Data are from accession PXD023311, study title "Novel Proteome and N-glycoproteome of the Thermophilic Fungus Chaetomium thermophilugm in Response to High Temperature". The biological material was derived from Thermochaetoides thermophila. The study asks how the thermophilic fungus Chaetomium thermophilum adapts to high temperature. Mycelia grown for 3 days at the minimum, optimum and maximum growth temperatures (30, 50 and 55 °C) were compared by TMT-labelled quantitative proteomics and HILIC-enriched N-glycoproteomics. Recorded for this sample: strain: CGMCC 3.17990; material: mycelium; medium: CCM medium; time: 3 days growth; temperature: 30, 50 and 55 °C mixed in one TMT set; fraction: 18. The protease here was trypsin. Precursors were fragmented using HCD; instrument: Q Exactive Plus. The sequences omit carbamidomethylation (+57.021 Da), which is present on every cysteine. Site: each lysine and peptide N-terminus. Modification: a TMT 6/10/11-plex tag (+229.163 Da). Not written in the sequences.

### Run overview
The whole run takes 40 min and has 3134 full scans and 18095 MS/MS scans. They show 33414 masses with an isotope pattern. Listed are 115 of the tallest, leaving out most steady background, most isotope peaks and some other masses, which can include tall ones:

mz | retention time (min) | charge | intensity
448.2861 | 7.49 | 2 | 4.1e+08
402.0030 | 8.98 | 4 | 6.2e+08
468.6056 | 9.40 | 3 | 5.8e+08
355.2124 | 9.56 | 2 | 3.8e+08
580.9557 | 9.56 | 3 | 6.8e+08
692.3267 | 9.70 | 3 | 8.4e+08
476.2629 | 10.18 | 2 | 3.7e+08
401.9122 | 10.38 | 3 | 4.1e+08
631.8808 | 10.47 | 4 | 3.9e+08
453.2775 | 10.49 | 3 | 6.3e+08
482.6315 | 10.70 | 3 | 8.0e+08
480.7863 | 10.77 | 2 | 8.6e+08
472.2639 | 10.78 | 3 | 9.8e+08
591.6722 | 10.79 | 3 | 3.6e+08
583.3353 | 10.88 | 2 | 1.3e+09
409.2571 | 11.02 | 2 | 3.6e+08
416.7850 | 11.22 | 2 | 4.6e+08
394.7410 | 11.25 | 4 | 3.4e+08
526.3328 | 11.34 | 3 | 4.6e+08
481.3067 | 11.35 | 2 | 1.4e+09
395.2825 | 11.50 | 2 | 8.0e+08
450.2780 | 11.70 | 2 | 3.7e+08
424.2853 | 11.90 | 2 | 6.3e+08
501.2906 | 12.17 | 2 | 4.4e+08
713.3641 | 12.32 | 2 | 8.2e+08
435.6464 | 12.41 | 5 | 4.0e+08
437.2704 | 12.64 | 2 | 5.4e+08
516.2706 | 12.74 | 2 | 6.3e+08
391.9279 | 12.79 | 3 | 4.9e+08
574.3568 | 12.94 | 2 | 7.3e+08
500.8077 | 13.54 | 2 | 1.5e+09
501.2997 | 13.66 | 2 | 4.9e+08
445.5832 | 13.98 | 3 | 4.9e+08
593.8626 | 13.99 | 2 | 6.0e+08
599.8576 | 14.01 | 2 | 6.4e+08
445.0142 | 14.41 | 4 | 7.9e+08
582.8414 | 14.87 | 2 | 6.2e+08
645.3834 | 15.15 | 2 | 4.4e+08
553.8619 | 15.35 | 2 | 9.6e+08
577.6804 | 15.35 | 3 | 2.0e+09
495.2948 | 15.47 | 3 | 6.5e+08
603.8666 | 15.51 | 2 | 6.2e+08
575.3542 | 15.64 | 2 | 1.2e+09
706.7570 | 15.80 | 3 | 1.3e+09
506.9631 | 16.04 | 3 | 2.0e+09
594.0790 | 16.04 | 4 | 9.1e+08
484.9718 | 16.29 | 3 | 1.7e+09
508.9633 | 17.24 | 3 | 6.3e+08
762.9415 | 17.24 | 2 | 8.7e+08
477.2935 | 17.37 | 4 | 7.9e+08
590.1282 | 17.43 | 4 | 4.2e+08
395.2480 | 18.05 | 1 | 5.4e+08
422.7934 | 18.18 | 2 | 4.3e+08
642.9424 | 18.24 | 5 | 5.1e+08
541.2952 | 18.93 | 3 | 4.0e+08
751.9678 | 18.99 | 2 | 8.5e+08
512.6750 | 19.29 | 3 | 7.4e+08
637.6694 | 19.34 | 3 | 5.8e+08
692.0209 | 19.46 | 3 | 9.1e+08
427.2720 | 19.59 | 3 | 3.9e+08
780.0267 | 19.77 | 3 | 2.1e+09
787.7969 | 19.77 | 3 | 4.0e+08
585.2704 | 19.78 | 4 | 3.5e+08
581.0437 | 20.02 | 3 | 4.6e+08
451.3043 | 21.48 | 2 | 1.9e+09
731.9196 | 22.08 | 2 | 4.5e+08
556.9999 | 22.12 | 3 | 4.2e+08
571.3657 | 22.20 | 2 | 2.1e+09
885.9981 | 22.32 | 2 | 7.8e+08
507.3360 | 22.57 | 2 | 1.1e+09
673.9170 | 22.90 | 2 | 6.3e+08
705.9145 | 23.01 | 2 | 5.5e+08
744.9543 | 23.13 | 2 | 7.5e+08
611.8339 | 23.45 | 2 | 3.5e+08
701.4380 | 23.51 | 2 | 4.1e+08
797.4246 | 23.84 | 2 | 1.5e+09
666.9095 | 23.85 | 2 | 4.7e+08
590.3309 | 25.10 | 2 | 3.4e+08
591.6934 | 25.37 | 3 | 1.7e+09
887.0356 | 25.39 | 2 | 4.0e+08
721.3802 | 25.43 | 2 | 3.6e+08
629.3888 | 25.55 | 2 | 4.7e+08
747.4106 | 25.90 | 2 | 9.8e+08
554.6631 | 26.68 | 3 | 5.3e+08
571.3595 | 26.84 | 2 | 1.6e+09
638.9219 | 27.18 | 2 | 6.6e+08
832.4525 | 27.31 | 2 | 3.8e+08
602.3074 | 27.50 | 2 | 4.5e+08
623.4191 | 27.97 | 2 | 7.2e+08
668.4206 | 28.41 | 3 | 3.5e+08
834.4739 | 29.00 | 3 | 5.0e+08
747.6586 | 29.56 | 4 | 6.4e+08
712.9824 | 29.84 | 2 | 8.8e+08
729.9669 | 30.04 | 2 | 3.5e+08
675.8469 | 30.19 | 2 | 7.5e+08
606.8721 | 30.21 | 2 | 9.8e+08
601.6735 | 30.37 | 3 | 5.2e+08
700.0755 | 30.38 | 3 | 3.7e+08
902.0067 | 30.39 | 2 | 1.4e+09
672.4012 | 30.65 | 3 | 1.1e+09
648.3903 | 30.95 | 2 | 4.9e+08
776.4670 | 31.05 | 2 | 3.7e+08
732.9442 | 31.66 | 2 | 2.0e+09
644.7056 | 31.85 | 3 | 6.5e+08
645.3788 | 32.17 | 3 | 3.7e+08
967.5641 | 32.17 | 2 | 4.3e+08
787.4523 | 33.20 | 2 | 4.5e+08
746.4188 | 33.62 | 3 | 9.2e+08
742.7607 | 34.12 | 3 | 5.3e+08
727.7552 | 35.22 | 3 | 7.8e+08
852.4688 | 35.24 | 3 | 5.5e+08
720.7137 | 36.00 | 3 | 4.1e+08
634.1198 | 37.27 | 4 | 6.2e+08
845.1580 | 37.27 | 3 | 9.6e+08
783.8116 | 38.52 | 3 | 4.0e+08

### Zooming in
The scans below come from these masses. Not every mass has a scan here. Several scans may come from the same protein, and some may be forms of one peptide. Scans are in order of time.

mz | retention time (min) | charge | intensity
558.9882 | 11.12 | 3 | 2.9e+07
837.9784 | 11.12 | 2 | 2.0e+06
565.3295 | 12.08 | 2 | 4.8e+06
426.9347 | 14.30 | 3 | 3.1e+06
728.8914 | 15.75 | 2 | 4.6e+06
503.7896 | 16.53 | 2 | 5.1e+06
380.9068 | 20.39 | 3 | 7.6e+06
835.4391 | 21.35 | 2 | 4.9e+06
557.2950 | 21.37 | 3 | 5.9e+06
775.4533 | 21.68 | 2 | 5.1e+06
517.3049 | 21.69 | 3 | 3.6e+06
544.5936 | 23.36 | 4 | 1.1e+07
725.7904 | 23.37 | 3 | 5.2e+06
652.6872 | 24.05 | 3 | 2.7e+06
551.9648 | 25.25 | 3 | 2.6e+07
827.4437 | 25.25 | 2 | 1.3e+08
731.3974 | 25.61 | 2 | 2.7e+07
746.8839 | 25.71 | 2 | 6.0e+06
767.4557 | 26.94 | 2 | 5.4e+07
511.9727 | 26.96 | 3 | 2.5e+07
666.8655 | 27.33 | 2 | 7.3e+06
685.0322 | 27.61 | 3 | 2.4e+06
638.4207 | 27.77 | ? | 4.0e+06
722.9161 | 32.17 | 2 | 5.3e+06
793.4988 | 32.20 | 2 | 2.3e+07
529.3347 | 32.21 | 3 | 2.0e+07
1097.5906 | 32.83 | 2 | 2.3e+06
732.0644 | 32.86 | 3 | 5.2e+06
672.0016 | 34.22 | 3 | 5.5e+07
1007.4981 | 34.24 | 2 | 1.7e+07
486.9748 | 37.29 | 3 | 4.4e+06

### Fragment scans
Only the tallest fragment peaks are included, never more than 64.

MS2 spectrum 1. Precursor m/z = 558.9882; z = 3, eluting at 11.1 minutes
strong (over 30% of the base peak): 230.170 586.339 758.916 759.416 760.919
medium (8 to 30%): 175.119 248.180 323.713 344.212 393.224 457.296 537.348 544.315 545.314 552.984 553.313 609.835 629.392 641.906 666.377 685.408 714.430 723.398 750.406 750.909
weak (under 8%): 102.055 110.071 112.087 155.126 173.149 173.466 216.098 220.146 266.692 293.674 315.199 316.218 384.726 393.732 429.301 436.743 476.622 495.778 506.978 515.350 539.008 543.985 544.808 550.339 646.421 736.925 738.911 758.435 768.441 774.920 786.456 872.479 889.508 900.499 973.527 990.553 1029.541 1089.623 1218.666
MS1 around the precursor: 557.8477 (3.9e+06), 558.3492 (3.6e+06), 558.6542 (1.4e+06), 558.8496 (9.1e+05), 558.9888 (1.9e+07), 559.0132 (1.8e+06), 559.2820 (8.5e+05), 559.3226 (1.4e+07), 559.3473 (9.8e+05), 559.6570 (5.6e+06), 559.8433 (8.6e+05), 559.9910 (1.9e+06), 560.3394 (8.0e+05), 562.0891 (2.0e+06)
Best match: NIEVTNENKR
Confidence in the match: firm
From: E3 ubiquitin-protein ligase RSP5 (RSP5, G0S9J5, Chaetomium thermophilum)
Marked peaks: 175.12 (y1) | 266.69 (y2^2) | 646.42 (y3) | 323.71 (y3^2) | 889.51 (y5) | 990.55 (y6) | 495.78 (y6^2) | 1089.62 (y7) | 545.31 (y7^2) | 1218.67 (y8) | 609.84 (y8^2) | 666.38 (y9^2) | 344.21 (b1) | 457.30 (b2) | 586.34 (b3) | 685.41 (b4) | 786.46 (b5) | 900.50 (b6) | 1029.54 (b7) | 515.35 (y2-NH3) | 629.39 (y3-NH3) | 315.20 (y3-NH3^2) | 758.44 (y4-NH3) | 872.48 (y5-NH3) | 436.74 (y5-NH3^2) | 973.53 (y6-NH3) | 768.44 (b5-H2O) | 316.22 (a1) | 429.30 (a2) | 552.98 (parent-H2O^3) | 553.31 (parent-NH3^3) | 216.10 (TN internal) | 102.06 (imm. E) | 112.09 (imm. R-NH3) | 230.17 (whole tag)

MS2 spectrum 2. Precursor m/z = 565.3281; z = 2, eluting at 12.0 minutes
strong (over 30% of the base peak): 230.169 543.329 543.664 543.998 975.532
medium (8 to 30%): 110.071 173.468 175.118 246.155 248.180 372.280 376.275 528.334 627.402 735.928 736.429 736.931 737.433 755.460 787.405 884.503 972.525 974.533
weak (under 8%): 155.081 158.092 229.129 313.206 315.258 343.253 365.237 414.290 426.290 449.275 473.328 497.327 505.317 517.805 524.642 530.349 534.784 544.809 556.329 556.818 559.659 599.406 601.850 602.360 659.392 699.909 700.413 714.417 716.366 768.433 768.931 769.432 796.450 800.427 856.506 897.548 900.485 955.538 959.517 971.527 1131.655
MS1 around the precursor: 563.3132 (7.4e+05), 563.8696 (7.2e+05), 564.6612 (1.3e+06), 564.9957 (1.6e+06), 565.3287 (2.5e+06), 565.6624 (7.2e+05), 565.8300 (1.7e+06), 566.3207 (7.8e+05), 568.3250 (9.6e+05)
Best match: IANVQEAR
Confidence in the match: firm
From: Galactokinase (CTHT_0031320, G0S4K4, Chaetomium thermophilum)
Marked peaks: 175.12 (y1) | 246.16 (y2) | 716.37 (y6) | 787.41 (y7) | 343.25 (b1) | 414.29 (b2) | 528.33 (b3) | 627.40 (b4) | 755.46 (b5) | 884.50 (b6) | 955.54 (b7) | 158.09 (y1-NH3) | 229.13 (y2-NH3) | 315.26 (a1) | 599.41 (a4) | 856.51 (a6) | 556.33 (parent-H2O^2) | 556.82 (parent-NH3^2) | 230.17 (whole tag)

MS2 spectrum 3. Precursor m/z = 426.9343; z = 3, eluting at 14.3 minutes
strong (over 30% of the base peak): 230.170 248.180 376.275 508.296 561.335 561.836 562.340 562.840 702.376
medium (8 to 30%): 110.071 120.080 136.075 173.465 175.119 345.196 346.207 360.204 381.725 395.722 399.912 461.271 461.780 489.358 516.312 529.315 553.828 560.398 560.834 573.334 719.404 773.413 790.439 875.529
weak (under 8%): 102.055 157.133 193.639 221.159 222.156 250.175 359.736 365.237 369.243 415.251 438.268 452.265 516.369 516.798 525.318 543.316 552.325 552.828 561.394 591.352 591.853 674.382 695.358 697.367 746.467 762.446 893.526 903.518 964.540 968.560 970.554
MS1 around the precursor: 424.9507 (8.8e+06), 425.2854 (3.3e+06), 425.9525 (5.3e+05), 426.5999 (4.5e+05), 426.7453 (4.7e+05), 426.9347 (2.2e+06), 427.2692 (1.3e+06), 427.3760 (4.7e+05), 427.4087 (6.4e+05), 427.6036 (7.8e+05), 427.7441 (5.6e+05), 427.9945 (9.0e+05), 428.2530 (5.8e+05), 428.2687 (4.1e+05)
Best match: RFGEAIK
Confidence in the match: firm
From: aromatic-amino-acid transaminase (CTHT_0057710, G0SCM0, Chaetomium thermophilum)
Marked peaks: 376.28 (y1) | 489.36 (y2) | 560.40 (y3) | 893.53 (y6) | 193.64 (b1^2) | 719.40 (b4) | 360.20 (b4^2) | 790.44 (b5) | 395.72 (b5^2) | 903.52 (b6) | 452.27 (b6^2) | 516.31 (b2-NH3) | 573.33 (b3-NH3) | 702.38 (b4-NH3) | 773.41 (b5-NH3) | 762.45 (a5) | 875.53 (a6) | 102.06 (imm. E) | 120.08 (imm. F) | 230.17 (whole tag)

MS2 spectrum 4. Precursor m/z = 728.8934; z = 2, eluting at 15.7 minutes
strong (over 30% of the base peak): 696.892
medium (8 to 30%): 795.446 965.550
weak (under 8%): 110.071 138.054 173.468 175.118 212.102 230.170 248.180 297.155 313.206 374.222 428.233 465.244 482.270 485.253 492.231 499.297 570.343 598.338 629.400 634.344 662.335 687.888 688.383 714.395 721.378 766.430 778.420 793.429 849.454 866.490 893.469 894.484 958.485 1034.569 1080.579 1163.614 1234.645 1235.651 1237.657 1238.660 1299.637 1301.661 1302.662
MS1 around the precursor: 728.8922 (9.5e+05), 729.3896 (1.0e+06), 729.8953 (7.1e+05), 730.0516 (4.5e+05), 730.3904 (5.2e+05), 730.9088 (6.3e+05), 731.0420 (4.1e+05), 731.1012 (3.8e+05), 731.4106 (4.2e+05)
Best match: M(+15.99)DGLPAQPNLR
Confidence in the match: firm
From: E3 ubiquitin-protein ligase RSP5 (RSP5, G0S9J5, Chaetomium thermophilum)
Marked peaks: 175.12 (y1) | 499.30 (y4) | 795.45 (y7) | 965.55 (y9) | 1080.58 (y10) | 492.23 (b2) | 662.34 (b4) | 958.49 (b7) | 482.27 (y4-NH3) | 778.42 (y7-NH3) | 428.23 (b2-CH4SO) | 485.25 (b3-CH4SO) | 598.34 (b4-CH4SO) | 766.43 (b6-CH4SO) | 894.48 (b7-CH4SO) | 634.34 (a4) | 696.89 (parent-CH4SO^2) | 230.17 (whole tag)

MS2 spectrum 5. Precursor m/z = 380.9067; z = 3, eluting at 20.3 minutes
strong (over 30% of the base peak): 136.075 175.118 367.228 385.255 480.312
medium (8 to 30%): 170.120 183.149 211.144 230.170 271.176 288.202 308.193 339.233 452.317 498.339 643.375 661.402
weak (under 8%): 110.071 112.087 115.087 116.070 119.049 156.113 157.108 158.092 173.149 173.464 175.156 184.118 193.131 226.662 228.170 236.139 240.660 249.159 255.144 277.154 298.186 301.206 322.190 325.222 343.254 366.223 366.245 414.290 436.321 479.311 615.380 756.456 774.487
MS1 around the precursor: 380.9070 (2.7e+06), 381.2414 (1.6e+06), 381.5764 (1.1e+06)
Best match: HLYLPLR
Confidence in the match: firm
From: Large ribosomal subunit protein uL4m (CTHT_0028910, G0S7V1, Chaetomium thermophilum)
Marked peaks: 175.12 (y1) | 288.20 (y2) | 385.26 (y3) | 193.13 (y3^2) | 498.34 (y4) | 661.40 (y5) | 774.49 (y6) | 367.23 (b1) | 184.12 (b1^2) | 480.31 (b2) | 240.66 (b2^2) | 643.38 (b3) | 322.19 (b3^2) | 756.46 (b4) | 157.11 (y1-H2O) | 158.09 (y1-NH3) | 271.18 (y2-NH3) | 339.23 (a1) | 452.32 (a2) | 615.38 (a3) | 183.15 (LP-CO internal) | 211.14 (LP internal) | 249.16 (LY-CO internal) | 277.15 (LY internal) | 110.07 (imm. H) | 112.09 (imm. R-NH3) | 136.08 (imm. Y) | 230.17 (whole tag)

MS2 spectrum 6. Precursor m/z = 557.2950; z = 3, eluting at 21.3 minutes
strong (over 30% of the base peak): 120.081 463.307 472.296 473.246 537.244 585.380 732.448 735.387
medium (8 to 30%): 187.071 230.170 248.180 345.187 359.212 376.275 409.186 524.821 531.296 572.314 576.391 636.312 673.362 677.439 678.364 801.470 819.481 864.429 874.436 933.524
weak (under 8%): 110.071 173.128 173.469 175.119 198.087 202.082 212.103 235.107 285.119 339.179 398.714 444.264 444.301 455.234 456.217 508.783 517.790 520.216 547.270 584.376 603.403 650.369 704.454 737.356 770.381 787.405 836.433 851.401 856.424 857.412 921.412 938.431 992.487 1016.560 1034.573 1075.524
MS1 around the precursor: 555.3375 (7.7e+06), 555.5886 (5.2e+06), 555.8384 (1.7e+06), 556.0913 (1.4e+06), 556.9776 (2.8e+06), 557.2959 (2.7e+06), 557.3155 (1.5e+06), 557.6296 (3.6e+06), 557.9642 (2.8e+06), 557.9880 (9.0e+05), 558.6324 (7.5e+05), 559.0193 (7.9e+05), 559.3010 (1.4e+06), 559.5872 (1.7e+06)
Best match: EIIFSNTVQSM(+15.99)R
Confidence in the match: firm
From: Uncharacterized protein (CTHT_0022920, G0S4I2, Chaetomium thermophilum)
Marked peaks: 175.12 (y1) | 409.19 (y3) | 537.24 (y4) | 636.31 (y5) | 737.36 (y6) | 851.40 (y7) | 938.43 (y8) | 359.21 (b1) | 472.30 (b2) | 585.38 (b3) | 732.45 (b4) | 819.48 (b5) | 933.52 (b6) | 1034.57 (b7) | 345.19 (y3-CH4SO) | 473.25 (y4-CH4SO) | 520.22 (y4-NH3) | 572.31 (y5-CH4SO) | 673.36 (y6-CH4SO) | 787.41 (y7-CH4SO) | 874.44 (y8-CH4SO) | 921.41 (y8-NH3) | 801.47 (b5-H2O) | 1016.56 (b7-H2O) | 444.30 (a2) | 704.45 (a4) | 202.08 (SN internal) | 235.11 (FS internal) | 120.08 (imm. F) | 230.17 (whole tag)
Likely interfering peptide: VDSFGEQTLSK/3 at m/z 556.98, with 376.28 (y1) | 444.26 (b2) | 463.31 (y2) | 531.30 (b3) | 576.39 (y3) | 677.44 (y4) | 678.36 (b4) | 735.39 (b5) | 864.43 (b6) | 992.49 (b7)

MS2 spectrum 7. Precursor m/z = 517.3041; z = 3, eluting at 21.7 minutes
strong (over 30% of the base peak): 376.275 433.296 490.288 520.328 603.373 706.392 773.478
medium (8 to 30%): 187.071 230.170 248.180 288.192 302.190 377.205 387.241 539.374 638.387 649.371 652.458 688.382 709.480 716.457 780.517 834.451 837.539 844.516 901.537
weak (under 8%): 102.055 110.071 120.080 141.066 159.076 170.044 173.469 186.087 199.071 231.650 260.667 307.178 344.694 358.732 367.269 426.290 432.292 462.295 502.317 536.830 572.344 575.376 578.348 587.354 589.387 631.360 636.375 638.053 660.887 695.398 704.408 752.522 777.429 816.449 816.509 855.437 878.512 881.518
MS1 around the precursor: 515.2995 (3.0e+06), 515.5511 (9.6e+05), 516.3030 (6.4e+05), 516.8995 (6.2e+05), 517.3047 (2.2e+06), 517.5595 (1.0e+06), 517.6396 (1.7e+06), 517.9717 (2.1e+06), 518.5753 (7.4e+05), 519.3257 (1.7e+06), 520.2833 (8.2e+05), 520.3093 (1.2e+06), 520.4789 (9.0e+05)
Best match: M(+15.99)LLLGAGESGK
Confidence in the match: firm
From: Uncharacterized protein (CTHT_0022920, G0S4I2, Chaetomium thermophilum)
Marked peaks: 376.28 (y1) | 433.30 (y2) | 520.33 (y3) | 260.67 (y3^2) | 649.37 (y4) | 706.39 (y5) | 777.43 (y6) | 834.45 (y7) | 587.35 (y10^2) | 377.21 (b1) | 490.29 (b2) | 603.37 (b3) | 716.46 (b4) | 773.48 (b5) | 844.52 (b6) | 901.54 (b7) | 502.32 (y3-H2O) | 631.36 (y4-H2O) | 688.38 (y5-H2O) | 344.69 (y5-H2O^2) | 578.35 (y10-H2O^2) | 426.29 (b2-CH4SO) | 539.37 (b3-CH4SO) | 652.46 (b4-CH4SO) | 709.48 (b5-CH4SO) | 780.52 (b6-CH4SO) | 837.54 (b7-CH4SO) | 462.30 (a2) | 575.38 (a3) | 159.08 (GE-CO internal) | 186.09 (GAG internal) | 187.07 (GE internal) | 102.06 (imm. E) | 230.17 (whole tag)

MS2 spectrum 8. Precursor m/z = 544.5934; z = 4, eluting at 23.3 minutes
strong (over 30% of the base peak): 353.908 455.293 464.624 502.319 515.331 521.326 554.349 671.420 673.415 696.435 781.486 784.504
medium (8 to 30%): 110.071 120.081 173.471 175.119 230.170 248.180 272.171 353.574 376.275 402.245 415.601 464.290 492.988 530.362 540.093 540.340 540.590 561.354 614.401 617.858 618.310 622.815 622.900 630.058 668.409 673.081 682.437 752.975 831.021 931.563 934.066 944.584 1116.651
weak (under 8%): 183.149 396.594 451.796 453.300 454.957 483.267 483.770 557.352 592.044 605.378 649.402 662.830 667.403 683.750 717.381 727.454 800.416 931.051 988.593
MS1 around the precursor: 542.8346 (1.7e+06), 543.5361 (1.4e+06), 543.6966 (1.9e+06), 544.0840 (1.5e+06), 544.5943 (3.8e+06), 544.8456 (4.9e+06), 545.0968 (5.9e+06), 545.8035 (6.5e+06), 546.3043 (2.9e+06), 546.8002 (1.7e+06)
Best match: KKDQGFLGVINIR
Confidence in the match: firm
From: E3 ubiquitin-protein ligase RSP5 (RSP5, G0S9J5, Chaetomium thermophilum)
Marked peaks: 175.12 (y1) | 402.25 (y3) | 515.33 (y4) | 614.40 (y5) | 671.42 (y6) | 784.50 (y7) | 931.56 (y8) | 988.59 (y9) | 1116.65 (y10) | 530.36 (b3^2) | 353.91 (b3^3) | 396.59 (b4^3) | 622.90 (b5^2) | 415.60 (b5^3) | 696.44 (b6^2) | 464.62 (b6^3) | 752.98 (b7^2) | 502.32 (b7^3) | 781.49 (b8^2) | 521.33 (b8^3) | 831.02 (b9^2) | 554.35 (b9^3) | 592.04 (b10^3) | 944.58 (b11^2) | 630.06 (b11^3) | 540.09 (parent-H2O^4) | 540.34 (parent-NH3^4) | 120.08 (imm. F) | 230.17 (whole tag) | 540.59 (parent-NH3^4 13C)

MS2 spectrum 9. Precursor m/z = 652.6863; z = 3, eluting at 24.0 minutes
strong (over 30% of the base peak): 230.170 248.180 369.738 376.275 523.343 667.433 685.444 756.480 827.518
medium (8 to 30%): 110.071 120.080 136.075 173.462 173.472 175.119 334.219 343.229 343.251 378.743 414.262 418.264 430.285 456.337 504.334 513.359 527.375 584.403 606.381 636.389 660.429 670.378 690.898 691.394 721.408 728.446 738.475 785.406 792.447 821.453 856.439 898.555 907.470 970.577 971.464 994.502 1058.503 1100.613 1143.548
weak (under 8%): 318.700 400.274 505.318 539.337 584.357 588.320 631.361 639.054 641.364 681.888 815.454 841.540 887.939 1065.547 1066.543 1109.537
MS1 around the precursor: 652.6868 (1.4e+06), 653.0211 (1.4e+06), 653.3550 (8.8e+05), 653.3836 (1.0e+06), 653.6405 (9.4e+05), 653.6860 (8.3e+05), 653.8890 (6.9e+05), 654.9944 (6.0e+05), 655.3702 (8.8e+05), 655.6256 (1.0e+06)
Best match: LIAGTAAASDADM(+15.99)FK
Confidence in the match: firm
From: aromatic-amino-acid transaminase (CTHT_0057710, G0SCM0, Chaetomium thermophilum)
Marked peaks: 376.28 (y1) | 523.34 (y2) | 670.38 (y3) | 785.41 (y4) | 856.44 (y5) | 971.46 (y6) | 1058.50 (y7) | 343.25 (b1) | 456.34 (b2) | 527.38 (b3) | 685.44 (b5) | 756.48 (b6) | 827.52 (b7) | 898.56 (b8) | 1100.61 (b10) | 606.38 (y3-CH4SO) | 721.41 (y4-CH4SO) | 792.45 (y5-CH4SO) | 907.47 (y6-CH4SO) | 994.50 (y7-CH4SO) | 1065.55 (y8-CH4SO) | 667.43 (b5-H2O) | 738.48 (b6-H2O) | 120.08 (imm. F) | 230.17 (whole tag) | 1066.54 (y8-CH4SO 13C)

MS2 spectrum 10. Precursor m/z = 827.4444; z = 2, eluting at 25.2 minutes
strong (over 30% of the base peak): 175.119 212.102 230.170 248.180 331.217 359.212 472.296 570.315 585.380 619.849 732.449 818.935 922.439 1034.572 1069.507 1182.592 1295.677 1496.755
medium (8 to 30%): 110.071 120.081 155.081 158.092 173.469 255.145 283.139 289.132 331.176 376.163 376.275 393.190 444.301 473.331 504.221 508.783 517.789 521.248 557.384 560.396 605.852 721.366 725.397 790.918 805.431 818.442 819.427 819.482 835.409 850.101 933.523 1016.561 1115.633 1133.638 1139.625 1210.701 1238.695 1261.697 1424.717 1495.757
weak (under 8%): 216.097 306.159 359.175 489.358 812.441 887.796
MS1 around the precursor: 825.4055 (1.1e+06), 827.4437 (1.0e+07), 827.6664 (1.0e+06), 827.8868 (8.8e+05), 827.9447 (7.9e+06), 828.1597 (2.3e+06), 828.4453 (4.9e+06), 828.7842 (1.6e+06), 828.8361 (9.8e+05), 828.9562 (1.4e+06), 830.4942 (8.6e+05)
Compared with scan 6, this peptide measures about 15.99 Da lighter. The peaks in common include that scan's b1, b2, b3, b4, b5, b6, b7 and y1. Moved by the same mass: scan 6's y3 to 393.19, y4 to 521.25, y6 to 721.37, y7 to 835.41, y8 to 922.44.
Best match: EIIFSNTVQSMR
Confidence in the match: firm
From: Uncharacterized protein (CTHT_0022920, G0S4I2, Chaetomium thermophilum)
Marked peaks: 175.12 (y1) | 306.16 (y2) | 393.19 (y3) | 521.25 (y4) | 721.37 (y6) | 835.41 (y7) | 922.44 (y8) | 1069.51 (y9) | 1182.59 (y10) | 1295.68 (y11) | 359.21 (b1) | 472.30 (b2) | 585.38 (b3) | 732.45 (b4) | 819.48 (b5) | 933.52 (b6) | 1034.57 (b7) | 1133.64 (b8) | 1261.70 (b9) | 158.09 (y1-NH3) | 289.13 (y2-NH3) | 376.16 (y3-NH3) | 504.22 (y4-NH3) | 1016.56 (b7-H2O) | 1115.63 (b8-H2O) | 331.22 (a1) | 444.30 (a2) | 557.38 (a3) | 818.44 (parent-H2O^2) | 818.94 (parent-NH3^2) | 216.10 (NT internal) | 120.08 (imm. F) | 230.17 (whole tag)

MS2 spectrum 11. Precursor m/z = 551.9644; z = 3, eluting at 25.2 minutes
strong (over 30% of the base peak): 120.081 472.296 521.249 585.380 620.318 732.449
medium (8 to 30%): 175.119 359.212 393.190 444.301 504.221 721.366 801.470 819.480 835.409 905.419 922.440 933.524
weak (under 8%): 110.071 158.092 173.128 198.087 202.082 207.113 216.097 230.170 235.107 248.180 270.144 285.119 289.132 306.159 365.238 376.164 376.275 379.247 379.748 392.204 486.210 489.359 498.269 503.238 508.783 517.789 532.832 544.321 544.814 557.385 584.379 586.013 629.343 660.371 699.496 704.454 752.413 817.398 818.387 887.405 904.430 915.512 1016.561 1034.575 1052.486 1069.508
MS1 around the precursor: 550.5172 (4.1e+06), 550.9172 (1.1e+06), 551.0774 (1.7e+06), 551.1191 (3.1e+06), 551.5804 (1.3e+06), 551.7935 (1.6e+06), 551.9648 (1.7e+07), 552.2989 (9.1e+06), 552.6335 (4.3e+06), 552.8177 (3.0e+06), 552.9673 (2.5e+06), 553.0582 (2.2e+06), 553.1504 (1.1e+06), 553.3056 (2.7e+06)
The same neutral mass as scan 10, at another charge and at about the same time. The peaks in common include scan 10's y1, y2, y3, y4, y6, y7, y8 and y9.
Best match: EIIFSNTVQSMR
Confidence in the match: firm
From: Uncharacterized protein (CTHT_0022920, G0S4I2, Chaetomium thermophilum)
Marked peaks: 175.12 (y1) | 306.16 (y2) | 393.19 (y3) | 521.25 (y4) | 620.32 (y5) | 721.37 (y6) | 835.41 (y7) | 922.44 (y8) | 1069.51 (y9) | 359.21 (b1) | 472.30 (b2) | 585.38 (b3) | 732.45 (b4) | 819.48 (b5) | 933.52 (b6) | 1034.58 (b7) | 158.09 (y1-NH3) | 289.13 (y2-NH3) | 376.16 (y3-NH3) | 503.24 (y4-H2O) | 504.22 (y4-NH3) | 817.40 (y7-H2O) | 818.39 (y7-NH3) | 904.43 (y8-H2O) | 905.42 (y8-NH3) | 1052.49 (y9-NH3) | 801.47 (b5-H2O) | 915.51 (b6-H2O) | 1016.56 (b7-H2O) | 444.30 (a2) | 557.39 (a3) | 704.45 (a4) | 198.09 (NT-H2O internal) | 202.08 (SN internal) | 207.11 (FS-CO internal) | 216.10 (NT internal) | 235.11 (FS internal) | 120.08 (imm. F) | 230.17 (whole tag)

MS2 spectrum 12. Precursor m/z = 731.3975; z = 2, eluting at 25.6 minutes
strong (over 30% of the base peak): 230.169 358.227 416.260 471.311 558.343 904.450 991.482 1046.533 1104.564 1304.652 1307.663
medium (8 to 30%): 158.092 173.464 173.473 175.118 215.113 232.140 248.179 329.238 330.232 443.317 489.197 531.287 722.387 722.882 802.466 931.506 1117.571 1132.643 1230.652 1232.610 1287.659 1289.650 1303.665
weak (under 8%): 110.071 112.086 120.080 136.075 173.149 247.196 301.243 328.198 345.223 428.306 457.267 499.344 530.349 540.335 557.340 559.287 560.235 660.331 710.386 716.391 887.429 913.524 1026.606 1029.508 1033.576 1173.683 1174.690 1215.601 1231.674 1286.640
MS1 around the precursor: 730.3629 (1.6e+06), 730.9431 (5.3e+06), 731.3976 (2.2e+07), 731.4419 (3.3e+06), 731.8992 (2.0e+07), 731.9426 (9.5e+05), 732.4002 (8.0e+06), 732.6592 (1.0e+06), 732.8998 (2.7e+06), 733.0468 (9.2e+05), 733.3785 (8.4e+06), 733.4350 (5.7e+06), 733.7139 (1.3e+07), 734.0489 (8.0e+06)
Best match: QLSPFEDALGR
Confidence in the match: firm
From: E3 ubiquitin-protein ligase RSP5 (RSP5, G0S9J5, Chaetomium thermophilum)
Marked peaks: 175.12 (y1) | 232.14 (y2) | 345.22 (y3) | 416.26 (y4) | 531.29 (y5) | 660.33 (y6) | 904.45 (y8) | 991.48 (y9) | 1104.56 (y10) | 358.23 (b1) | 471.31 (b2) | 558.34 (b3) | 802.47 (b5) | 931.51 (b6) | 1046.53 (b7) | 1117.57 (b8) | 1230.65 (b9) | 158.09 (y1-NH3) | 215.11 (y2-NH3) | 328.20 (y3-NH3) | 887.43 (y8-NH3) | 540.34 (b3-H2O) | 1029.51 (b7-NH3) | 330.23 (a1) | 443.32 (a2) | 530.35 (a3) | 722.39 (parent-H2O^2) | 722.88 (parent-NH3^2) | 489.20 (PFED internal) | 560.24 (PFEDA internal) | 112.09 (imm. R-NH3) | 120.08 (imm. F) | 230.17 (whole tag)

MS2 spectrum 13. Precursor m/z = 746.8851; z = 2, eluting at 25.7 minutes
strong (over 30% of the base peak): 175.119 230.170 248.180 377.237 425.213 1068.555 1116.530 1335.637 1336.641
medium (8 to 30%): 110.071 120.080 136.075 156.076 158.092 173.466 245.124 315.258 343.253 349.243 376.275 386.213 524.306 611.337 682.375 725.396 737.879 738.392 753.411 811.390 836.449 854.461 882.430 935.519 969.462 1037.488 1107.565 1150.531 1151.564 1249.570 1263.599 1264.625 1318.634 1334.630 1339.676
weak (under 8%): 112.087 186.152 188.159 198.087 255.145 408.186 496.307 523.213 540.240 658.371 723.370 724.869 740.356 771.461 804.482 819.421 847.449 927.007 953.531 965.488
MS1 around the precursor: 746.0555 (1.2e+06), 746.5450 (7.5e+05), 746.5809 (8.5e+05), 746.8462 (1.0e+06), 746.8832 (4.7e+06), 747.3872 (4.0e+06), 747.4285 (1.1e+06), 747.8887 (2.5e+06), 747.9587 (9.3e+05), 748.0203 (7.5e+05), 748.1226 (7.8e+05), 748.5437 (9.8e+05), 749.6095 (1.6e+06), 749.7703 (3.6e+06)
Best match: LGSGLFMGDNPR
Confidence in the match: good
From: non-specific serine/threonine protein kinase (CTHT_0007100, G0RYL3, Chaetomium thermophilum)
Marked peaks: 175.12 (y1) | 386.21 (y3) | 1150.53 (y11) | 343.25 (b1) | 804.48 (b6) | 935.52 (b7) | 1107.57 (b9) | 158.09 (y1-NH3) | 255.15 (y2-NH3) | 315.26 (a1) | 737.88 (parent-H2O^2) | 112.09 (imm. R-NH3) | 120.08 (imm. F) | 230.17 (whole tag)
Likely interfering peptide: LWELSTGTTTR/2 at m/z 747.41, with 658.37 (b3) | 771.46 (b4) | 836.45 (y8) | 965.49 (y9) | 1151.56 (y10)

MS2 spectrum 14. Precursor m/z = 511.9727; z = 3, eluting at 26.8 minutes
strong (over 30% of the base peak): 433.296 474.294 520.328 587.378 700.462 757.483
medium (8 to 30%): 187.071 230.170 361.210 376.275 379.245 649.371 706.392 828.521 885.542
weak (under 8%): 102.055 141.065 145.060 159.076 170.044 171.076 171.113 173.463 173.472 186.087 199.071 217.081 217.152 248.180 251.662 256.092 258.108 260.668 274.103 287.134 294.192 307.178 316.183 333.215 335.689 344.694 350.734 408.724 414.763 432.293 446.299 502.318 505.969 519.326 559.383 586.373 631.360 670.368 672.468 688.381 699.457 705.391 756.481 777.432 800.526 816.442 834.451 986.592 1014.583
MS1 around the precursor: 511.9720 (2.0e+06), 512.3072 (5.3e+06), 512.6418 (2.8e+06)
Against scan 7, this peptide measures about 15.99 Da lighter. Recurring here: scan 7's y1, y2, y3, y3^2, y4, y5, y6 and y7. Moved by the same mass: that scan's b1 to 361.21, b2 to 474.29, b3 to 587.38, b4 to 700.46, b5 to 757.48.
Best match: MLLLGAGESGK
Confidence in the match: firm
From: Uncharacterized protein (CTHT_0022920, G0S4I2, Chaetomium thermophilum)
Marked peaks: 376.28 (y1) | 433.30 (y2) | 217.15 (y2^2) | 520.33 (y3) | 260.67 (y3^2) | 649.37 (y4) | 706.39 (y5) | 777.43 (y6) | 834.45 (y7) | 361.21 (b1) | 474.29 (b2) | 587.38 (b3) | 700.46 (b4) | 757.48 (b5) | 828.52 (b6) | 885.54 (b7) | 1014.58 (b8) | 502.32 (y3-H2O) | 251.66 (y3-H2O^2) | 631.36 (y4-H2O) | 316.18 (y4-H2O^2) | 688.38 (y5-H2O) | 344.69 (y5-H2O^2) | 816.44 (y7-H2O) | 408.72 (y7-H2O^2) | 333.22 (a1) | 446.30 (a2) | 559.38 (a3) | 672.47 (a4) | 800.53 (a6) | 986.59 (a8) | 505.97 (parent-H2O^3) | 145.06 (SG internal) | 159.08 (GE-CO internal) | 171.11 (LG internal) | 186.09 (GAG internal) | 187.07 (GE internal) | 199.07 (ES-H2O internal) | 217.08 (ES internal) | 256.09 (GES-H2O internal) | 258.11 (AGE internal) | 274.10 (GES internal) | 102.06 (imm. E) | 230.17 (whole tag)

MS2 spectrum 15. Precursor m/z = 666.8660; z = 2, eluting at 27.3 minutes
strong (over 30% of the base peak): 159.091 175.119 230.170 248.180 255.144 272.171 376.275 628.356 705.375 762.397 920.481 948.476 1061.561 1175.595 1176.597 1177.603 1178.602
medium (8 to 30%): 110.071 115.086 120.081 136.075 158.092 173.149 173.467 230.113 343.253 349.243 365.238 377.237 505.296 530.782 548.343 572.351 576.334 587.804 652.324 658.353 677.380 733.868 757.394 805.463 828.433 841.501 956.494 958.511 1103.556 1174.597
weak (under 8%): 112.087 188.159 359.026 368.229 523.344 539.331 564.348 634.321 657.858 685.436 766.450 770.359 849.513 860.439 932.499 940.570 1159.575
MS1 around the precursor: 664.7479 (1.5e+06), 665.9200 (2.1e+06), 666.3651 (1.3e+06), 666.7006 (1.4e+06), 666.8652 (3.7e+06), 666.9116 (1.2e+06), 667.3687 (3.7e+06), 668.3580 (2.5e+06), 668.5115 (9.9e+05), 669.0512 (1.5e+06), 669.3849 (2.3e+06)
Best match: FQAEGWLPR
Confidence in the match: firm
From: Importin N-terminal domain-containing protein (CTHT_0048410, G0SB02, Chaetomium thermophilum)
Marked peaks: 175.12 (y1) | 272.17 (y2) | 628.36 (y5) | 757.39 (y6) | 828.43 (y7) | 956.49 (y8) | 377.24 (b1) | 505.30 (b2) | 576.33 (b3) | 705.38 (b4) | 762.40 (b5) | 948.48 (b6) | 1061.56 (b7) | 158.09 (y1-NH3) | 255.14 (y2-NH3) | 368.23 (y3-NH3) | 349.24 (a1) | 548.34 (a3) | 677.38 (a4) | 920.48 (a6) | 657.86 (parent-H2O^2) | 658.35 (parent-NH3^2) | 112.09 (imm. R-NH3) | 120.08 (imm. F) | 159.09 (imm. W) | 230.17 (whole tag)

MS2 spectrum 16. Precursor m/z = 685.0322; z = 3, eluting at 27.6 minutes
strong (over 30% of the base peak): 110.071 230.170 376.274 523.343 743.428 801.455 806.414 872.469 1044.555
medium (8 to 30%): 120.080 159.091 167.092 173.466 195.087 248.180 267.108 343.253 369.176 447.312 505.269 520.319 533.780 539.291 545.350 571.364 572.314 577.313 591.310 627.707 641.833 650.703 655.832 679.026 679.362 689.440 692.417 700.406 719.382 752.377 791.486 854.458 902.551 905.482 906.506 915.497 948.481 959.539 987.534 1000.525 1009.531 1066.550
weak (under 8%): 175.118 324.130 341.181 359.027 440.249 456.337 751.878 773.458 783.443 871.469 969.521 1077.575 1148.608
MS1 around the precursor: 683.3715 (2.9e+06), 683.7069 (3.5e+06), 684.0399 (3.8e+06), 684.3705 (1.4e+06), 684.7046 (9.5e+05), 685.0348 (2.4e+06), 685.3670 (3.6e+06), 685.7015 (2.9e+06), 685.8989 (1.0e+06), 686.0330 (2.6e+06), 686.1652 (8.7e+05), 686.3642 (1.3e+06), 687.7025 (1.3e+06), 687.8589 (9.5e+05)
Best match: LLDETWGHEGYFK
Confidence in the match: firm
From: aromatic-amino-acid transaminase (CTHT_0057710, G0SCM0, Chaetomium thermophilum)
Marked peaks: 376.27 (y1) | 523.34 (y2) | 743.43 (y4) | 872.47 (y5) | 1009.53 (y6) | 505.27 (y6^2) | 1066.55 (y7) | 533.78 (y7^2) | 343.25 (b1) | 456.34 (b2) | 571.36 (b3) | 700.41 (b4) | 801.46 (b5) | 987.53 (b6) | 1044.56 (b7) | 591.31 (b8^2) | 655.83 (b9^2) | 854.46 (y5-H2O) | 783.44 (b5-H2O) | 969.52 (b6-H2O) | 773.46 (a5) | 959.54 (a6) | 679.03 (parent-H2O^3) | 167.09 (GH-CO internal) | 195.09 (GH internal) | 267.11 (HE internal) | 324.13 (GHE internal) | 110.07 (imm. H) | 120.08 (imm. F) | 159.09 (imm. W) | 230.17 (whole tag) | 679.36 (parent-H2O^3 13C)

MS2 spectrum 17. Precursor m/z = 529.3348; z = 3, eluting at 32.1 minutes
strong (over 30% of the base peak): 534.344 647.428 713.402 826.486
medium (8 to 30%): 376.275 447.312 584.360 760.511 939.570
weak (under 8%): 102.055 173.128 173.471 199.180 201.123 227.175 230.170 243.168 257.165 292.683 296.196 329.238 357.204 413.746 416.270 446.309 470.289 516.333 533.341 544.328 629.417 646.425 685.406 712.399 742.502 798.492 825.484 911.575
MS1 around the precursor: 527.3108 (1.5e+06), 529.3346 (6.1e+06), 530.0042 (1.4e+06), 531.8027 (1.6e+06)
Best match: VSPAEILLSAK
Confidence in the match: firm
From: Ankyrin-repeat containing protein (CTHT_0027760, G0S782, Chaetomium thermophilum)
Marked peaks: 376.28 (y1) | 447.31 (y2) | 534.34 (y3) | 647.43 (y4) | 760.51 (y5) | 329.24 (b1) | 416.27 (b2) | 584.36 (b4) | 713.40 (b5) | 826.49 (b6) | 939.57 (b7) | 516.33 (y3-H2O) | 629.42 (y4-H2O) | 742.50 (y5-H2O) | 685.41 (a5) | 798.49 (a6) | 911.58 (a7) | 173.13 (LS-CO internal) | 199.18 (IL-CO internal) | 201.12 (LS internal) | 227.18 (IL internal) | 102.06 (imm. E) | 230.17 (whole tag)

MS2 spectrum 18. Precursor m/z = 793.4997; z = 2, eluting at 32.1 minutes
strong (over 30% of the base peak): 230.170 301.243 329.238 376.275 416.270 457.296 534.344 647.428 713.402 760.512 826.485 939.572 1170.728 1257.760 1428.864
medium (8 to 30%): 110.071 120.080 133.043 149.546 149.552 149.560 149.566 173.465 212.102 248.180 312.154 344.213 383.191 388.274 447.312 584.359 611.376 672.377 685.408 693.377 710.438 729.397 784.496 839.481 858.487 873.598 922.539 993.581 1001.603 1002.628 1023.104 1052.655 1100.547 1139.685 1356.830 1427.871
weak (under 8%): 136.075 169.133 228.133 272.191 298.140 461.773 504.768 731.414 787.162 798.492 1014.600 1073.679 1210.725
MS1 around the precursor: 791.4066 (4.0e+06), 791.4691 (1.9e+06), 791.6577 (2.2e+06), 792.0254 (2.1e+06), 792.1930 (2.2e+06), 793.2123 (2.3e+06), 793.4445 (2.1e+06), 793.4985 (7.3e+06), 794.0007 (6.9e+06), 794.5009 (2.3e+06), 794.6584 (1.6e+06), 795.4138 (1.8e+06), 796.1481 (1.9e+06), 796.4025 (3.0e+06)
The same neutral mass as scan 17, in a different charge state and at about the same time. The peaks in common include that scan's b5, b6, b7, y1, y2, y3, y4 and y5.
Best match: VSPAEILLSAK
Confidence in the match: firm
From: Ankyrin-repeat containing protein (CTHT_0027760, G0S782, Chaetomium thermophilum)
Marked peaks: 376.28 (y1) | 447.31 (y2) | 534.34 (y3) | 647.43 (y4) | 760.51 (y5) | 873.60 (y6) | 1073.68 (y8) | 1170.73 (y9) | 1257.76 (y10) | 329.24 (b1) | 416.27 (b2) | 584.36 (b4) | 713.40 (b5) | 826.49 (b6) | 939.57 (b7) | 1052.66 (b8) | 1139.69 (b9) | 1210.73 (b10) | 301.24 (a1) | 388.27 (a2) | 685.41 (a5) | 798.49 (a6) | 784.50 (parent-H2O^2) | 298.14 (PAE internal) | 230.17 (whole tag)

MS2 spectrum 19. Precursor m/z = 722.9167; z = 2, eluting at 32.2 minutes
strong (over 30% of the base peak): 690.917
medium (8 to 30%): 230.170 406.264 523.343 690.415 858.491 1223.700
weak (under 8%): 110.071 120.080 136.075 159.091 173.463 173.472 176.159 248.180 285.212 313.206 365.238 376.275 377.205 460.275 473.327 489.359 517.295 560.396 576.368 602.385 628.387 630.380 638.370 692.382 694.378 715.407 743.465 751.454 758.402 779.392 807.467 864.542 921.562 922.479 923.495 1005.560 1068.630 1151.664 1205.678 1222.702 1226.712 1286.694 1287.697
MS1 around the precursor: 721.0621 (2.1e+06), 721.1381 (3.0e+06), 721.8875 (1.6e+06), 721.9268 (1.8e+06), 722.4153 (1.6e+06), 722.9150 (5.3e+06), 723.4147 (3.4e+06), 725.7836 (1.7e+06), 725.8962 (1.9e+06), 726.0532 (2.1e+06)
Best match: M(+15.99)FGILDFK
Confidence in the match: firm
From: Delta(24(24(1)))-sterol reductase (CTHT_0066940, G0SGN2, Chaetomium thermophilum)
Marked peaks: 376.28 (y1) | 523.34 (y2) | 638.37 (y3) | 751.45 (y4) | 864.54 (y5) | 921.56 (y6) | 1068.63 (y7) | 377.21 (b1) | 694.38 (b4) | 807.47 (b5) | 460.28 (b2-CH4SO) | 517.30 (b3-CH4SO) | 630.38 (b4-CH4SO) | 743.47 (b5-CH4SO) | 858.49 (b6-CH4SO) | 1005.56 (b7-CH4SO) | 690.92 (parent-CH4SO^2) | 120.08 (imm. F) | 230.17 (whole tag)

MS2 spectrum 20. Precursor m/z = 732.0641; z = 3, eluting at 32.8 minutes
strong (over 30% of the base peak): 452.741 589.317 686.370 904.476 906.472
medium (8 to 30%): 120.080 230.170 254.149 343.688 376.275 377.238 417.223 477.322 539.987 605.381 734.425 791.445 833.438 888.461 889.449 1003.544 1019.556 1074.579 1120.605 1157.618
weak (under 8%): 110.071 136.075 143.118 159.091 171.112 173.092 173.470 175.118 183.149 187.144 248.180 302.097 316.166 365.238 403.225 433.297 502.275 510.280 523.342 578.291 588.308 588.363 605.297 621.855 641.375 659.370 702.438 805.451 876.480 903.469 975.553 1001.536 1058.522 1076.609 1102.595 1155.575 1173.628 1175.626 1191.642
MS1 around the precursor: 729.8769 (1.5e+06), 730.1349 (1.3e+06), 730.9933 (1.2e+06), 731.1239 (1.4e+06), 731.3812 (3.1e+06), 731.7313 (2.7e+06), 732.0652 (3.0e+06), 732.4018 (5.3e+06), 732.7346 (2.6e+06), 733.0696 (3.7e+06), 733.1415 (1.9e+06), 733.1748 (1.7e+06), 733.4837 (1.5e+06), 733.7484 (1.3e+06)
Best match: FPDPFAVATIN(+0.98)GEQTK
Confidence in the match: firm
From: E3 ubiquitin-protein ligase RSP5 (RSP5, G0S9J5, Chaetomium thermophilum)
Marked peaks: 376.28 (y1) | 477.32 (y2) | 605.38 (y3) | 734.43 (y4) | 791.45 (y5) | 906.47 (y6) | 1019.56 (y7) | 510.28 (y7^2) | 1120.61 (y8) | 1191.64 (y9) | 377.24 (b1) | 589.32 (b3) | 686.37 (b4) | 833.44 (b5) | 904.48 (b6) | 1003.54 (b7) | 1074.58 (b8) | 1175.63 (b9) | 888.46 (y6-H2O) | 889.45 (y6-NH3) | 1001.54 (y7-H2O) | 1102.60 (y8-H2O) | 1173.63 (y9-H2O) | 1157.62 (b9-H2O) | 876.48 (a6) | 975.55 (a7) | 143.12 (AV-CO internal) | 171.11 (AV internal) | 173.09 (AT internal) | 302.10 (N(+0.98)GE internal) | 316.17 (PFA internal) | 120.08 (imm. F) | 230.17 (whole tag)

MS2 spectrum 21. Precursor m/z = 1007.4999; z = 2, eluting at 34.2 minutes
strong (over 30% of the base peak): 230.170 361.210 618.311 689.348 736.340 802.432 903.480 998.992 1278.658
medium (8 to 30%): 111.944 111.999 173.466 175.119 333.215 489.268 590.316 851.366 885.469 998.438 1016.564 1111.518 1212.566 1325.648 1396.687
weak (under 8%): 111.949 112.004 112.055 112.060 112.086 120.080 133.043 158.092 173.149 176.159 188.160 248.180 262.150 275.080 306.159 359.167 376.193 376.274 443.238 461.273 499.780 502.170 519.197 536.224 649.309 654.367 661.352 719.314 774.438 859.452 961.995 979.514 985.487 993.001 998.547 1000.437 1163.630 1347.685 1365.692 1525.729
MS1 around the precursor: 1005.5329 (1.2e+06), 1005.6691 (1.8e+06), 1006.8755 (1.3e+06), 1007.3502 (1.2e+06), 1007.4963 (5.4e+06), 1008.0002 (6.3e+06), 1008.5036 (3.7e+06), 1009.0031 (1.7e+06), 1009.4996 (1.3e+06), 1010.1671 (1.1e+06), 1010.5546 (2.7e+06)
Best match: MQEALTLFDSICNSR
Confidence in the match: firm
From: Uncharacterized protein (CTHT_0022920, G0S4I2, Chaetomium thermophilum)
Marked peaks: 175.12 (y1) | 262.15 (y2) | 376.19 (y3) | 536.22 (y4) | 649.31 (y5) | 736.34 (y6) | 851.37 (y7) | 998.44 (y8) | 1111.52 (y9) | 1212.57 (y10) | 1325.65 (y11) | 1396.69 (y12) | 1525.73 (y13) | 361.21 (b1) | 489.27 (b2) | 618.31 (b3) | 689.35 (b4) | 802.43 (b5) | 903.48 (b6) | 1016.56 (b7) | 1163.63 (b8) | 1278.66 (b9) | 1365.69 (b10) | 158.09 (y1-NH3) | 359.17 (y3-NH3) | 519.20 (y4-NH3) | 719.31 (y6-NH3) | 885.47 (b6-H2O) | 998.55 (b7-H2O) | 1347.69 (b10-H2O) | 333.22 (a1) | 461.27 (a2) | 590.32 (a3) | 661.35 (a4) | 774.44 (a5) | 998.99 (parent-NH3^2) | 275.08 (CN internal) | 112.09 (imm. R-NH3) | 120.08 (imm. F) | 133.04 (imm. C(cam)) | 230.17 (whole tag)

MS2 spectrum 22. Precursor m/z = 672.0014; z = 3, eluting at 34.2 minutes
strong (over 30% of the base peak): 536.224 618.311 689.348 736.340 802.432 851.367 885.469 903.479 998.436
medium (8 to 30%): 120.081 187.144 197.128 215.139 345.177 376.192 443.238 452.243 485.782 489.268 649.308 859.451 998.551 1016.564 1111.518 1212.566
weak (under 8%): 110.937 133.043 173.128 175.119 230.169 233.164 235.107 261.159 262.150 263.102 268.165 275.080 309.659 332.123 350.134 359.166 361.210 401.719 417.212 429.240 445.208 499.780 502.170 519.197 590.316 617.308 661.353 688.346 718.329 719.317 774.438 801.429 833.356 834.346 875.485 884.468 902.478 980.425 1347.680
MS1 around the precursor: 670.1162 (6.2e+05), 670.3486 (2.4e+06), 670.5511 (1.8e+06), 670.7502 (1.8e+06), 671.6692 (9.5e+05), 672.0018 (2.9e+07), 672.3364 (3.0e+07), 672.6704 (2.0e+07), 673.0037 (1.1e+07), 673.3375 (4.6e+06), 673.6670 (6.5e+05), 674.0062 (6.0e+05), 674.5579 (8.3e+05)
The same neutral mass as scan 21, at another charge and at about the same time. Shared peaks include that scan's y3, y4, y5, y6, y7, y8, y9 and y10.
Best match: MQEALTLFDSICNSR
Confidence in the match: firm
From: Uncharacterized protein (CTHT_0022920, G0S4I2, Chaetomium thermophilum)
Marked peaks: 175.12 (y1) | 262.15 (y2) | 376.19 (y3) | 536.22 (y4) | 649.31 (y5) | 736.34 (y6) | 851.37 (y7) | 998.44 (y8) | 1111.52 (y9) | 1212.57 (y10) | 361.21 (b1) | 489.27 (b2) | 618.31 (b3) | 689.35 (b4) | 802.43 (b5) | 903.48 (b6) | 1016.56 (b7) | 359.17 (y3-NH3) | 519.20 (y4-NH3) | 718.33 (y6-H2O) | 719.32 (y6-NH3) | 833.36 (y7-H2O) | 834.35 (y7-NH3) | 980.43 (y8-H2O) | 885.47 (b6-H2O) | 998.55 (b7-H2O) | 1347.68 (b10-H2O) | 590.32 (a3) | 661.35 (a4) | 774.44 (a5) | 875.49 (a6) | 187.14 (LT-CO internal) | 197.13 (LT-H2O internal) | 215.14 (LT internal) | 233.16 (LF-CO internal) | 235.11 (FD-CO internal) | 261.16 (LF internal) | 263.10 (FD internal) | 275.08 (CN internal) | 332.12 (FDS-H2O internal) | 350.13 (FDS internal) | 120.08 (imm. F) | 133.04 (imm. C(cam)) | 230.17 (whole tag)

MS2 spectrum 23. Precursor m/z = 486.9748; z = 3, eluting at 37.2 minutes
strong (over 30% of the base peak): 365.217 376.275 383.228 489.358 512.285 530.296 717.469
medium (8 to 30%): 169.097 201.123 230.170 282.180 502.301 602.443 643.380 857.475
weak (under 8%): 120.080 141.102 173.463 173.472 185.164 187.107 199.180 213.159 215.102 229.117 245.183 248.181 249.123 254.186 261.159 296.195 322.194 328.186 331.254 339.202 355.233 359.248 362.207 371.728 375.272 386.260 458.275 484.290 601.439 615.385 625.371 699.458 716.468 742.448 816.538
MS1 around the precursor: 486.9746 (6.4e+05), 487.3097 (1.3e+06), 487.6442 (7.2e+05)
Best match: unknown

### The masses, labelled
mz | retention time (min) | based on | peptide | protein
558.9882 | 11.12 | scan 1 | NIEVTNENKR | RSP5
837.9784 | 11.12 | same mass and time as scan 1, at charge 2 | NIEVTNENKR | RSP5
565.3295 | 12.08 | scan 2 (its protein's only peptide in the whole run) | IANVQEAR | Galactokinase (G0S4K4) (rests on one peptide)
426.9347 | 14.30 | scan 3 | RFGEAIK | aromatic-amino-acid transaminase (G0SCM0)
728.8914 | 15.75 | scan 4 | M(+15.99)DGLPAQPNLR | RSP5
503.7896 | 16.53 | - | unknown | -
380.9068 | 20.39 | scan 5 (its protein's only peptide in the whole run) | HLYLPLR | Large ribosomal subunit protein uL4m (G0S7V1) (rests on one peptide)
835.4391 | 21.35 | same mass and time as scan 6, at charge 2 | EIIFSNTVQSM(+15.99)R | Uncharacterized protein (G0S4I2)
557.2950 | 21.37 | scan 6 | EIIFSNTVQSM(+15.99)R | Uncharacterized protein (G0S4I2)
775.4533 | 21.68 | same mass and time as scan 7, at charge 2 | M(+15.99)LLLGAGESGK | Uncharacterized protein (G0S4I2)
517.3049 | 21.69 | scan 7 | M(+15.99)LLLGAGESGK | Uncharacterized protein (G0S4I2)
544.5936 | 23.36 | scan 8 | KKDQGFLGVINIR | RSP5
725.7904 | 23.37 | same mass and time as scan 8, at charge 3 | KKDQGFLGVINIR | RSP5
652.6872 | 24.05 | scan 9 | LIAGTAAASDADM(+15.99)FK | aromatic-amino-acid transaminase (G0SCM0)
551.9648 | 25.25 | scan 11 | EIIFSNTVQSMR | Uncharacterized protein (G0S4I2)
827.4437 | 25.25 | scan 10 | EIIFSNTVQSMR | Uncharacterized protein (G0S4I2)
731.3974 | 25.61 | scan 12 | QLSPFEDALGR | RSP5
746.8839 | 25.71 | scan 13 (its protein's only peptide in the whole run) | LGSGLFMGDNPR | non-specific serine/threonine protein kinase (G0RYL3) (rests on one peptide)
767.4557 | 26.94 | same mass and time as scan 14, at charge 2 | MLLLGAGESGK | Uncharacterized protein (G0S4I2)
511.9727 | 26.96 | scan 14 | MLLLGAGESGK | Uncharacterized protein (G0S4I2)
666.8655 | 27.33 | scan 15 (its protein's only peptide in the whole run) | FQAEGWLPR | Importin N-terminal domain-containing protein (G0SB02) (rests on one peptide)
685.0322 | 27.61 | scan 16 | LLDETWGHEGYFK | aromatic-amino-acid transaminase (G0SCM0)
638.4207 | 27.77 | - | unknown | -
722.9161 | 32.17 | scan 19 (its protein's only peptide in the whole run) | M(+15.99)FGILDFK | Delta(24(24(1)))-sterol reductase (G0SGN2) (rests on one peptide)
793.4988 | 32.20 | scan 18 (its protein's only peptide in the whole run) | VSPAEILLSAK | Ankyrin-repeat containing protein (G0S782) (rests on one peptide)
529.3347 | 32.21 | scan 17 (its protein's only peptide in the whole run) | VSPAEILLSAK | Ankyrin-repeat containing protein (G0S782) (rests on one peptide)
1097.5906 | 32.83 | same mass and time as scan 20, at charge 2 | FPDPFAVATIN(+0.98)GEQTK | RSP5
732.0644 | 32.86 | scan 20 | FPDPFAVATIN(+0.98)GEQTK | RSP5
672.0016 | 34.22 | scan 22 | MQEALTLFDSICNSR | Uncharacterized protein (G0S4I2)
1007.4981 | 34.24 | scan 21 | MQEALTLFDSICNSR | Uncharacterized protein (G0S4I2)
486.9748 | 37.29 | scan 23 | unknown | -

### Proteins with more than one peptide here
- Scans 1, 4, 8, 12 and 20: 5 peptides of E3 ubiquitin-protein ligase RSP5 (RSP5, G0S9J5, Chaetomium thermophilum). These scans cover residues 7-17, 34-49, 88-100, 238-248 and 643-652 of its 820 residues.
- Scans 3, 9 and 16: 3 peptides of aromatic-amino-acid transaminase (CTHT_0057710, G0SCM0, Chaetomium thermophilum). These scans cover residues 105-119, 472-484 and 596-602 of its 607 residues.
- Scans 6, 7, 10, 11, 14, 21 and 22: 3 peptides of Uncharacterized protein (CTHT_0022920, G0S4I2, Chaetomium thermophilum). These scans cover residues 36-46, 71-82 and 243-257 of its 353 residues.